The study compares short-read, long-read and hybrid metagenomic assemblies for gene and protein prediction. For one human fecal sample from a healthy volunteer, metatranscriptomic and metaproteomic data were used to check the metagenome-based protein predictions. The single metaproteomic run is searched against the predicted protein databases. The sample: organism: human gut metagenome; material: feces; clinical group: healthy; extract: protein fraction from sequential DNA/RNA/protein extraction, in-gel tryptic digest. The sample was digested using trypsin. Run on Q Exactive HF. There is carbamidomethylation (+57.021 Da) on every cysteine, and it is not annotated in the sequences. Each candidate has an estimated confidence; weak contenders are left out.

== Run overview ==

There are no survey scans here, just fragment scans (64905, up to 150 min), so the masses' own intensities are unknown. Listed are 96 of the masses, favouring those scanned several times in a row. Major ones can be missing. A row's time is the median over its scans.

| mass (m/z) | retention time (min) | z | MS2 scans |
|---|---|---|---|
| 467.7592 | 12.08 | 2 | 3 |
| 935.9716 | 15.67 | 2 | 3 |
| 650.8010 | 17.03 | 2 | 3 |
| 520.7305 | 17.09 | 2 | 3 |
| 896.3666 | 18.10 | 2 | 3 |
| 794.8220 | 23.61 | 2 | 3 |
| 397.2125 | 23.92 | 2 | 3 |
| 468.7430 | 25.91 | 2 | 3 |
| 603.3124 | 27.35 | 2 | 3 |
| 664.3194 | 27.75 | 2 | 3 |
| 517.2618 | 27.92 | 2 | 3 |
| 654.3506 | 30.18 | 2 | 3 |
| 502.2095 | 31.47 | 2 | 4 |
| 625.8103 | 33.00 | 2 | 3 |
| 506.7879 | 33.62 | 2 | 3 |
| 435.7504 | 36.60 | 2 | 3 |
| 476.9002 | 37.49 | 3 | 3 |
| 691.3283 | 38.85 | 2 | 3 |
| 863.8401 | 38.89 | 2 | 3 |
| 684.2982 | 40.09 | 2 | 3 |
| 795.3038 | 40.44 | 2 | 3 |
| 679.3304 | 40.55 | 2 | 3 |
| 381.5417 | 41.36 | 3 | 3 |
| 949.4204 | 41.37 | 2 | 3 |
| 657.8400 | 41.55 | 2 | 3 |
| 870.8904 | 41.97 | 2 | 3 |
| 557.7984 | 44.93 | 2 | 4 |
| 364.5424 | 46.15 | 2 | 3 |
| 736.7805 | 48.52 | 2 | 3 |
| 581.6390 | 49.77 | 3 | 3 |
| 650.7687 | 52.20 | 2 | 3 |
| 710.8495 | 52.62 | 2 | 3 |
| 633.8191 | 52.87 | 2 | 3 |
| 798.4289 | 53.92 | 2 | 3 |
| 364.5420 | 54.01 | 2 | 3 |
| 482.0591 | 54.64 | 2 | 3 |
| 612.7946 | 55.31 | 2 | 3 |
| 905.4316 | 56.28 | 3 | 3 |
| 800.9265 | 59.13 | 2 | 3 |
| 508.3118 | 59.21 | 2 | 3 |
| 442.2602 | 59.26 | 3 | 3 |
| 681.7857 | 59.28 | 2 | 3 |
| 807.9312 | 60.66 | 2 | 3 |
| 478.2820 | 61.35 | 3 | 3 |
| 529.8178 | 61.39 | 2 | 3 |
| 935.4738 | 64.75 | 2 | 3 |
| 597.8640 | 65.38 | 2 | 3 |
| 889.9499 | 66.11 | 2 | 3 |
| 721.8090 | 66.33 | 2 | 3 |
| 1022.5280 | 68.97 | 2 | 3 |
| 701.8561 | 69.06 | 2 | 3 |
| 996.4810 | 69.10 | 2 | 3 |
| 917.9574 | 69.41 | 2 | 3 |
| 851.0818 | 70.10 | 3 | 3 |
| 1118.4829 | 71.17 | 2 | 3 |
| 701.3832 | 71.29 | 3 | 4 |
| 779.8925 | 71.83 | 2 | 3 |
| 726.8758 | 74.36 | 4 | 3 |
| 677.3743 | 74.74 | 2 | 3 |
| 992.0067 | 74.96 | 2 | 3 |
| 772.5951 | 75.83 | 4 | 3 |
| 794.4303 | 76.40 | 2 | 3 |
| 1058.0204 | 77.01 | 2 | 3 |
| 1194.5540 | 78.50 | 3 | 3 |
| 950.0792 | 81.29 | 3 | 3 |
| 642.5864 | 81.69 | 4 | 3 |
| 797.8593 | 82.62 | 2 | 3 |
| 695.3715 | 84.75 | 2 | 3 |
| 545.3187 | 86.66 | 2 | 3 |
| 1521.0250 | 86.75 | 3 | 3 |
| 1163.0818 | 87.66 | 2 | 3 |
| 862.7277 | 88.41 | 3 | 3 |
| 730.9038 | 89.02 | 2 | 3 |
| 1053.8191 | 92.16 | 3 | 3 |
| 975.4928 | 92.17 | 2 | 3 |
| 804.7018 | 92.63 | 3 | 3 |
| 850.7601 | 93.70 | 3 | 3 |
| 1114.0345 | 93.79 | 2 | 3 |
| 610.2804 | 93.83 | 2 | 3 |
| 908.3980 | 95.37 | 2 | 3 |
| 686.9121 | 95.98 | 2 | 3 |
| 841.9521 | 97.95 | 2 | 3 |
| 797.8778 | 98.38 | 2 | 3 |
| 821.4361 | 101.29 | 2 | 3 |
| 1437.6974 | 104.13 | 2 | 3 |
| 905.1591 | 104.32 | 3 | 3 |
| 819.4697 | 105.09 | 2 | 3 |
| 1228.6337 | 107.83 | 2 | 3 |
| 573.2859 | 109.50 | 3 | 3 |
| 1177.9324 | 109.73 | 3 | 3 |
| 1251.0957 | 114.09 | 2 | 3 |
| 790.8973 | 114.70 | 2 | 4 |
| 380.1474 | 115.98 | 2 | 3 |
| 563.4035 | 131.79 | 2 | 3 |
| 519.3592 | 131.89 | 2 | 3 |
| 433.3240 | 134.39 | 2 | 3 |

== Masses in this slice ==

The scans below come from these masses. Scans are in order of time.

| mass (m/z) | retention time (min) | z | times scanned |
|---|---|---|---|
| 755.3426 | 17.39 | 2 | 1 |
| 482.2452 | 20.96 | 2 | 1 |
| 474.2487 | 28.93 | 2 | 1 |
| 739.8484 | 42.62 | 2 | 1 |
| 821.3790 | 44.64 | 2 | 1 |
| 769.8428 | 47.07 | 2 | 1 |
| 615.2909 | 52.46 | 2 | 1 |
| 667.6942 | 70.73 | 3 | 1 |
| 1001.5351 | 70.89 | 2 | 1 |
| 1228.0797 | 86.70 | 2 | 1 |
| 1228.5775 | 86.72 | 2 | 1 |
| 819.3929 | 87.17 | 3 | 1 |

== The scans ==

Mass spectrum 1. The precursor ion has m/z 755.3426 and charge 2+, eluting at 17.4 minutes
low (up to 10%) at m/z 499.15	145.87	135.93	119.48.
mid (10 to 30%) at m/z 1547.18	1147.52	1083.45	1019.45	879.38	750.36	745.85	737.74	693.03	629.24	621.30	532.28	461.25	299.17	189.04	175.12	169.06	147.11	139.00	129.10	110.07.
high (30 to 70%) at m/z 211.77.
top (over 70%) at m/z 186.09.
Best hit: GQIQGM[Oxidation]EAM[Oxidation]AGTQR
Assignment confidence: 0.99
Competing matches: none
Ions assigned: 186.09 is b2 | 1019.45 is y10-CH4SO | 175.12 is y1 | 1083.45 is y10 | 879.38 is y8 | 532.28 is y5 | 1147.52 is y11-CH4SO | 750.36 is y7 | 299.17 is b3 | 169.06 is b2-NH3 | 461.25 is y4

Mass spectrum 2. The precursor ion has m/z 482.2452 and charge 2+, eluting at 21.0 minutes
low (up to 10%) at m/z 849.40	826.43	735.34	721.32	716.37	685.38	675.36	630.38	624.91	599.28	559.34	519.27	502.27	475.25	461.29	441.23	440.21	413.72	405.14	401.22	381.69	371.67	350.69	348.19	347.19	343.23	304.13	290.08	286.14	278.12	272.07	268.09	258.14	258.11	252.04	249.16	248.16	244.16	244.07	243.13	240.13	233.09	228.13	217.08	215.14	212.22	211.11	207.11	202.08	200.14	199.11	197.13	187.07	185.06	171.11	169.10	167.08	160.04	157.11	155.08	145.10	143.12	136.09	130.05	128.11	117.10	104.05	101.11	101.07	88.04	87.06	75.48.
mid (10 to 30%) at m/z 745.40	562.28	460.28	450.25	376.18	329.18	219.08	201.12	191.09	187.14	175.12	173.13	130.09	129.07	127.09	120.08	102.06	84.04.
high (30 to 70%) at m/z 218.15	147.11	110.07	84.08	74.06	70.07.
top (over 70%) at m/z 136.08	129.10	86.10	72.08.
Best hit: M[Oxidation]ADAVIEAK
Assignment confidence: 0.99
Competing matches: none
Ions assigned: 86.10 is imm. L/I | 72.08 is imm. V | 129.10 is y1-H2O | 84.08 is imm. K-NH3 | 147.11 is y1 | 218.15 is y2 | 191.09 is a2 | 130.09 is y1-NH3 | 450.25 is p-CH4SO²⁺ | 102.06 is imm. E | 84.04 is imm. E-H2O | 460.28 is y4 | 219.08 is b2 | 201.12 is y2-NH3 | 329.18 is y3-H2O | 745.40 is y7 | 155.08 is b2-CH4SO | 347.19 is y3 | 104.05 is imm. M | 286.14 is internal DAV | 559.34 is y5 | 88.04 is imm. D | 405.14 is b4 | 630.38 is y6 | 440.21 is b5-CH4SO | 101.11 is imm. K | 599.28 is b6-H2O | 200.14 is y2-H2O

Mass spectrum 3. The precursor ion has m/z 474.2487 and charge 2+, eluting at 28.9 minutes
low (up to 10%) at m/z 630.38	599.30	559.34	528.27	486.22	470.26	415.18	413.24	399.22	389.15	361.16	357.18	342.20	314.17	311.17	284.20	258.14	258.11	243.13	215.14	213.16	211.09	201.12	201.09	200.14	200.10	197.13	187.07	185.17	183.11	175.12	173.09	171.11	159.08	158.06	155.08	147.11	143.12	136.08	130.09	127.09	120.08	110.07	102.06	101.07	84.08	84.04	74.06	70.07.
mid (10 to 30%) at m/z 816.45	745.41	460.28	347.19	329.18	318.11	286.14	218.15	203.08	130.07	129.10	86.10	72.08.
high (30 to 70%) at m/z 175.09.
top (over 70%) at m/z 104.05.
Compared with scan 2, the neutral mass is about 15.99 Da lighter. Shared peaks include scan 2's y1, y2, y3, y4, y5, y6 and y7. Shifted by that mass: that scan's b2 to 203.08, b4 to 389.15.
Best hit: MADAVIEAK
Assignment confidence: 0.99
Competing matches: none
Ions assigned: 104.05 is imm. M | 175.09 is a2 | 218.15 is y2 | 203.08 is b2 | 86.10 is imm. L/I | 286.14 is internal DAV | 460.28 is y4 | 745.41 is y7 | 329.18 is y3-H2O | 347.19 is y3 | 129.10 is y1-H2O | 816.45 is y8 | 318.11 is b3 | 72.08 is imm. V | 147.11 is y1 | 630.38 is y6 | 357.18 is internal ADAV | 187.07 is internal AD | 258.11 is internal ADA | 84.08 is imm. K-NH3 | 559.34 is y5 | 243.13 is internal IE | 399.22 is internal DAVI | 130.09 is y1-NH3 | 185.17 is internal VI-CO | 200.14 is y2-H2O | 389.15 is b4 | 314.17 is internal IEA | 84.04 is imm. E-H2O | 143.12 is internal AV-CO | 102.06 is imm. E | 215.14 is internal IE-CO | 171.11 is internal AV | 159.08 is internal AD-CO | 342.20 is internal VIE | 413.24 is internal AVIE | 213.16 is internal VI | 361.16 is a4 | 201.09 is internal EA | 201.12 is y2-NH3 | 284.20 is internal AVI | 173.09 is internal EA-CO

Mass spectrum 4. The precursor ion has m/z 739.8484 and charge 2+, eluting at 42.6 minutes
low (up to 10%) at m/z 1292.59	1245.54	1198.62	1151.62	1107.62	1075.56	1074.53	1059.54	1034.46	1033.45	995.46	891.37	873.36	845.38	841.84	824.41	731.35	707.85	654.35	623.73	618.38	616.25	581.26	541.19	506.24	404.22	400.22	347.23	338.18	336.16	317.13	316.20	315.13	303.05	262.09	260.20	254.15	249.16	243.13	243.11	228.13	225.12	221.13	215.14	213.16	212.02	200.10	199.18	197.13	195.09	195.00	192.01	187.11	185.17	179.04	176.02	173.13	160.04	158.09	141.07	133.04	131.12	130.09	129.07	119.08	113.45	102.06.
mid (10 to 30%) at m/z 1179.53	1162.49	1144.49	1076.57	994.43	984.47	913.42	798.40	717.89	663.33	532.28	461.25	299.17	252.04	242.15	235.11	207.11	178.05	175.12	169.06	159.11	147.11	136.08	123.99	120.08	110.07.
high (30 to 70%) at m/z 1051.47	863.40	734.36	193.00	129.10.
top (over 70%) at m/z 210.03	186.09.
Best hit: GQIQGMEAMAGTQR selected as M+1
Assignment confidence: 0.99
Competing matches: none
Ions assigned: 186.09 is b2 | 1051.47 is y10 | 734.36 is y7 | 863.40 is y8 | 1179.53 is y11 | 169.06 is b2-NH3 | 532.28 is y5 | 175.12 is y1 | 663.33 is y6 | 299.17 is b3 | 461.25 is y4 | 1162.49 is y11-NH3 | 994.43 is y9 | 1292.59 is y12 | 581.26 is y11-H2O²⁺ | 158.09 is a2 | 1034.46 is y10-H2O+i | 1033.45 is y10-H2O | 317.13 is internal QGM | 102.06 is imm. E | 404.22 is y3 | 845.38 is y8-H2O

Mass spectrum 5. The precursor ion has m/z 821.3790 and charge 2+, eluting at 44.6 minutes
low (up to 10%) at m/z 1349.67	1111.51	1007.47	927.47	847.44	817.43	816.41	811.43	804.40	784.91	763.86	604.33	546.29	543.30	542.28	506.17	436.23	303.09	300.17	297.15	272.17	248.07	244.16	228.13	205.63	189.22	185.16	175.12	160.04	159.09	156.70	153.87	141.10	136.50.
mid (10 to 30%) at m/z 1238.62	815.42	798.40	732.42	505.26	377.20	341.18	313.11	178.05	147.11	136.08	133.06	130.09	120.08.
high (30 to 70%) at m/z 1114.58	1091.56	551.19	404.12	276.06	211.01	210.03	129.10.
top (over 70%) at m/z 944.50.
Best hit: DCQFFPDKVQTEK
Assignment confidence: 0.99
Competing matches: none
Ions assigned: 944.50 is y8 | 404.12 is b3 | 1091.56 is y9 | 276.06 is b2 | 551.19 is b4 | 129.10 is y1-H2O | 1238.62 is y10 | 147.11 is y1 | 130.09 is y1-NH3 | 120.08 is imm. F | 377.20 is y3 | 505.26 is y4 | 732.42 is y6 | 341.18 is internal PDK | 927.47 is y8-NH3 | 248.07 is a2 | 604.33 is y5 | 1349.67 is y11-NH3 | 228.13 is internal VQ | 546.29 is y9²⁺ | 847.44 is y7 | 763.86 is y12²⁺

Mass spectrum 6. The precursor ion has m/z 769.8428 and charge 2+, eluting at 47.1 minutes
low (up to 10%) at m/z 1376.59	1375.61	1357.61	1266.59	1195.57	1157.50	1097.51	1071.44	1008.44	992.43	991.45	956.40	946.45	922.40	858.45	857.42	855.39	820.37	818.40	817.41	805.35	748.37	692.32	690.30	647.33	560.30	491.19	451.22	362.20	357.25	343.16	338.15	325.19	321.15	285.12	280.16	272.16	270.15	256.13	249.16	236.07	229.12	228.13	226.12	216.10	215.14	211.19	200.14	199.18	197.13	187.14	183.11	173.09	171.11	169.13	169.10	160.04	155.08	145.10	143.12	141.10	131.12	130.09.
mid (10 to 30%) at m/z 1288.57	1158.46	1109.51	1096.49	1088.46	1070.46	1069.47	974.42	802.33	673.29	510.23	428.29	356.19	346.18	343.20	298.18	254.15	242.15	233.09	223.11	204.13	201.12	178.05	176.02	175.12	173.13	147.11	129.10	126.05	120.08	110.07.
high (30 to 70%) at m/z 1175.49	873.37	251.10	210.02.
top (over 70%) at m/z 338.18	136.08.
Best hit: YSISNTAEYGDYR
Assignment confidence: 0.99
Competing matches: none
Ions assigned: 338.18 is y2 | 136.08 is imm. Y | 1175.49 is y10 | 873.37 is y7 | 251.10 is b2 | 673.29 is y5 | 974.42 is y8 | 1088.46 is y9 | 223.11 is a2 | 802.33 is y6 | 175.12 is y1 | 201.12 is internal SI | 346.18 is b3-H2O | 173.13 is internal SI-CO | 233.09 is b2-H2O | 1158.46 is y10-NH3 | 510.23 is y4 | 1288.57 is y11 | 1070.46 is y9-H2O | 1157.50 is y10-H2O | 173.09 is internal TA | 145.10 is internal TA-CO | 1375.61 is y12 | 1357.61 is y12-H2O | 1071.44 is y9-NH3 | 183.11 is internal SI-H2O | 956.40 is y8-H2O | 321.15 is y2-NH3 | 451.22 is b4 | 216.10 is internal NT | 155.08 is internal TA-H2O

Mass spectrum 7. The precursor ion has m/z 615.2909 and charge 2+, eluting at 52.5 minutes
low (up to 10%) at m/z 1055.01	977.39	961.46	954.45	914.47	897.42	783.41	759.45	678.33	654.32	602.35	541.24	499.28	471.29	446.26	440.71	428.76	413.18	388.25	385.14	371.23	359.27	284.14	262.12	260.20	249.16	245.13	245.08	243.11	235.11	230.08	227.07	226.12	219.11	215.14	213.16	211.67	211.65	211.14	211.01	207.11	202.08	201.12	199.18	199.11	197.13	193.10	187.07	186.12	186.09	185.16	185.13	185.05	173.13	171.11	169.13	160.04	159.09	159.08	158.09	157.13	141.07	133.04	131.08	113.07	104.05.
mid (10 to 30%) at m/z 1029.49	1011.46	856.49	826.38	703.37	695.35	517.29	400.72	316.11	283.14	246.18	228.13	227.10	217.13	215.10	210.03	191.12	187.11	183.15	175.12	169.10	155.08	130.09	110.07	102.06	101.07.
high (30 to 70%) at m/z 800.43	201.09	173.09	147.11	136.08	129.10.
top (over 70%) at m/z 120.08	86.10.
Best hit: AEDNPWEQLK
Assignment confidence: 0.99
Competing matches: none
Ions assigned: 86.10 is imm. L/I | 147.11 is y1 | 800.43 is y6 | 129.10 is y1-H2O | 173.09 is a2 | 201.09 is b2 | 102.06 is imm. E | 130.09 is y1-NH3 | 400.72 is y6²⁺ | 703.37 is y5 | 517.29 is y4 | 1029.49 is y8 | 101.07 is imm. Q | 316.11 is b3 | 914.47 is y7 | 159.09 is imm. W | 541.24 is internal PWEQ | 260.20 is y2 | 413.18 is internal PWE | 388.25 is y3 | 499.28 is y4-H2O | 371.23 is y3-NH3 | 783.41 is y6-NH3

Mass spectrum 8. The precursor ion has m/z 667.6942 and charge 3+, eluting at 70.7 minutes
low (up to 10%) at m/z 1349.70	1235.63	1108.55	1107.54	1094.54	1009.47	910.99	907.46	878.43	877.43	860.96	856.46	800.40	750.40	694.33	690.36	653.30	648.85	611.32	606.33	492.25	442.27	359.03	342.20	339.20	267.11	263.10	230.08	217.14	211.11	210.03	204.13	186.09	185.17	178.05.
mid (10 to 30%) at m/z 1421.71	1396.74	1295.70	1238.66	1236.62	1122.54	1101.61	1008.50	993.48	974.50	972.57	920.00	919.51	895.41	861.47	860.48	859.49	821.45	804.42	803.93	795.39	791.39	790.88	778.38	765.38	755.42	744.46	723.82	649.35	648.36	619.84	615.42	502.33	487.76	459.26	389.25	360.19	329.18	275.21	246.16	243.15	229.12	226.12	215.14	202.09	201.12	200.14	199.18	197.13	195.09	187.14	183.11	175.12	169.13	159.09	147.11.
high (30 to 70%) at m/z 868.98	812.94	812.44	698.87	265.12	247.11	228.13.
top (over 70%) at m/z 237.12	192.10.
Best hit: YTLNITGHELDEILNKK
Assignment confidence: 0.99
Competing matches: none
Ions assigned: 237.12 is a2 | 228.13 is internal LN | 265.12 is b2 | 868.98 is y15²⁺ | 247.11 is b2-H2O | 812.94 is y14²⁺+i | 698.87 is y12²⁺ | 812.44 is y14²⁺ | 201.12 is internal LD-CO | 147.11 is y1 | 502.33 is y4 | 389.25 is y3 | 187.14 is internal TL-CO | 200.14 is internal LN-CO | 195.09 is internal GH | 755.42 is y13²⁺ | 859.49 is y7 | 275.21 is y2 | 919.51 is y16²⁺ | 860.48 is y15-NH3²⁺ | 619.84 is y10²⁺ | 215.14 is internal TL | 1295.70 is y11 | 1396.74 is y12 | 229.12 is internal LD | 972.57 is y8 | 648.36 is y11²⁺ | 1101.61 is y9 | 243.15 is internal NK | 329.18 is internal TLN | 197.13 is internal TL-H2O | 360.19 is b3-H2O | 615.42 is y5 | 744.46 is y6 | 803.93 is y14-NH3²⁺ | 1238.66 is y10 | 690.36 is y12-NH3²⁺ | 267.11 is internal HE | 492.25 is b4 | 442.27 is internal TLNI | 910.99 is y16-NH3²⁺ | 611.32 is y10-NH3²⁺

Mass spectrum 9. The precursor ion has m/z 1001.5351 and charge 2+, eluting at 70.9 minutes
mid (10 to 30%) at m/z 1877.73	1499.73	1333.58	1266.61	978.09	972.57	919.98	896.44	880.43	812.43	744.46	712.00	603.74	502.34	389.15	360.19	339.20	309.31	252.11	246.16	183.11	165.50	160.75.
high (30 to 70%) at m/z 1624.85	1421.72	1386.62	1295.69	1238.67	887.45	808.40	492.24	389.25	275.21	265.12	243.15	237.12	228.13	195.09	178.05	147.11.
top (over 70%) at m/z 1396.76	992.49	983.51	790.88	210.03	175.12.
Best hit: YTLNITGHELDEILNKK selected as M+1
Assignment confidence: 0.99
Competing matches: none
Ions assigned: 1396.76 is y12 | 1295.69 is y11 | 147.11 is y1 | 389.25 is y3 | 492.24 is b4 | 275.21 is y2 | 1238.67 is y10 | 237.12 is a2 | 265.12 is b2 | 1499.73 is b13 | 972.57 is y8 | 744.46 is y6 | 812.43 is y14²⁺ | 360.19 is b3-H2O | 502.34 is y4

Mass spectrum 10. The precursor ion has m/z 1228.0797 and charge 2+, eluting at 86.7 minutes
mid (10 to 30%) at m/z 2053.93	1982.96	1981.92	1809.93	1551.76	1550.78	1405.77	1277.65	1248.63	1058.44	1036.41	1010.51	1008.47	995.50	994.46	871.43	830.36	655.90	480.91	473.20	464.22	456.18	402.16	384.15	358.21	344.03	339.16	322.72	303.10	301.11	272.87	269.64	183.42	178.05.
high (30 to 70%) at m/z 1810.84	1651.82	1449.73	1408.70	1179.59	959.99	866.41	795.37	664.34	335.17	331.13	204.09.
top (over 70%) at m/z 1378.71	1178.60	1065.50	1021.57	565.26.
Best hit: TNDAAGDGTTTATVLAQAMVTEGMK selected as M+1
Assignment confidence: 0.99
Competing matches: none
Ions assigned: 1065.50 is y10 | 1178.60 is y11 | 565.26 is y5 | 1378.71 is y13 | 866.41 is y8 | 664.34 is y6 | 331.13 is b3 | 335.17 is y3 | 1449.73 is y14 | 795.37 is y7 | 1651.82 is y16 | 1277.65 is y12 | 402.16 is b4 | 994.46 is y9 | 1981.92 is y20 | 1550.78 is y15 | 1809.93 is y18 | 464.22 is y4 | 473.20 is b5 | 301.11 is internal NDA | 384.15 is b4-H2O | 1058.44 is b12-H2O | 456.18 is b5-NH3

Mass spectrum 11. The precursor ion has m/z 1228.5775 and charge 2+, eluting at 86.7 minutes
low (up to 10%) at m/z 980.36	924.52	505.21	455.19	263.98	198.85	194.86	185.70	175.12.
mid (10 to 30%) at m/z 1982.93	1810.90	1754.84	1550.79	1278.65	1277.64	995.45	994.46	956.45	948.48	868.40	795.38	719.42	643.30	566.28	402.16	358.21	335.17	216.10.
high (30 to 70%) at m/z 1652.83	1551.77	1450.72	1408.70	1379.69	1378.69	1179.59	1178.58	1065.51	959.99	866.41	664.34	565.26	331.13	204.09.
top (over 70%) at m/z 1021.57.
Best hit: TNDAAGDGTTTATVLAQ[Deamidated]AMVTEGMK selected as M+1
Assignment confidence: 0.85
Competing matches: none
Ions assigned: 565.26 is y5 | 1179.59 is y11 | 1450.72 is y14 | 1379.69 is y13 | 866.41 is y8 | 331.13 is b3 | 664.34 is y6 | 1551.77 is y15 | 1652.83 is y16 | 1278.65 is y12 | 1810.90 is y18 | 995.45 is y9 | 402.16 is b4 | 1982.93 is y20 | 335.17 is y3 | 795.38 is y7 | 216.10 is b2 | 455.19 is b5-H2O

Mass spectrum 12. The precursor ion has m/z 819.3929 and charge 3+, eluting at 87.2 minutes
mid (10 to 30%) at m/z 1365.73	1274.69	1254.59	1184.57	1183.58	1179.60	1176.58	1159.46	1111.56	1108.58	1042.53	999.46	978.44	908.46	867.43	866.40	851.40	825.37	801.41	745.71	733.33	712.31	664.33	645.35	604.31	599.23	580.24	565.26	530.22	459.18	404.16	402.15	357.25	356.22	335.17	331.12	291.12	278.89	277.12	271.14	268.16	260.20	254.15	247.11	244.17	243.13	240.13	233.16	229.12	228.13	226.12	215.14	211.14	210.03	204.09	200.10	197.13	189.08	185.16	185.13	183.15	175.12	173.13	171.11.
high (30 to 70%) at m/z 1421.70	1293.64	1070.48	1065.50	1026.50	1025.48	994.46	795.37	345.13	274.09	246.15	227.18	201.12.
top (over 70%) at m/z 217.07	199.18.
Best hit: TNDAAGDGTTTATVLAQAMVTEGMK selected as M+2
Assignment confidence: 0.90
Competing matches: none
Ions assigned: 1065.50 is y10 | 795.37 is y7 | 994.46 is y9 | 402.15 is b4 | 866.40 is y8 | 664.33 is y6 | 331.12 is b3 | 530.22 is b6 | 1159.46 is b13-H2O | 565.26 is y5 | 335.17 is y3

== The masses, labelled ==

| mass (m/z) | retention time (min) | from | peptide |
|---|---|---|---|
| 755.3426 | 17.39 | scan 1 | GQIQGM[Oxidation]EAM[Oxidation]AGTQR |
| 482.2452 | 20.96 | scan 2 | M[Oxidation]ADAVIEAK |
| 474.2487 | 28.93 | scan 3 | MADAVIEAK |
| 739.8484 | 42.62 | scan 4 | GQIQGMEAMAGTQR selected as M+1 |
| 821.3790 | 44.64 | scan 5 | DCQFFPDKVQTEK |
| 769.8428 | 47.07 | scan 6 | YSISNTAEYGDYR |
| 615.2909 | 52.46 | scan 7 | AEDNPWEQLK |
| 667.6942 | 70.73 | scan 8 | YTLNITGHELDEILNKK |
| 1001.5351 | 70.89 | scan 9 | YTLNITGHELDEILNKK selected as M+1 |
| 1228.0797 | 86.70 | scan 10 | TNDAAGDGTTTATVLAQAMVTEGMK selected as M+1 |
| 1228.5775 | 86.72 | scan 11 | TNDAAGDGTTTATVLAQ[Deamidated]AMVTEGMK selected as M+1 |
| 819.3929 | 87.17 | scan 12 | TNDAAGDGTTTATVLAQAMVTEGMK selected as M+2 |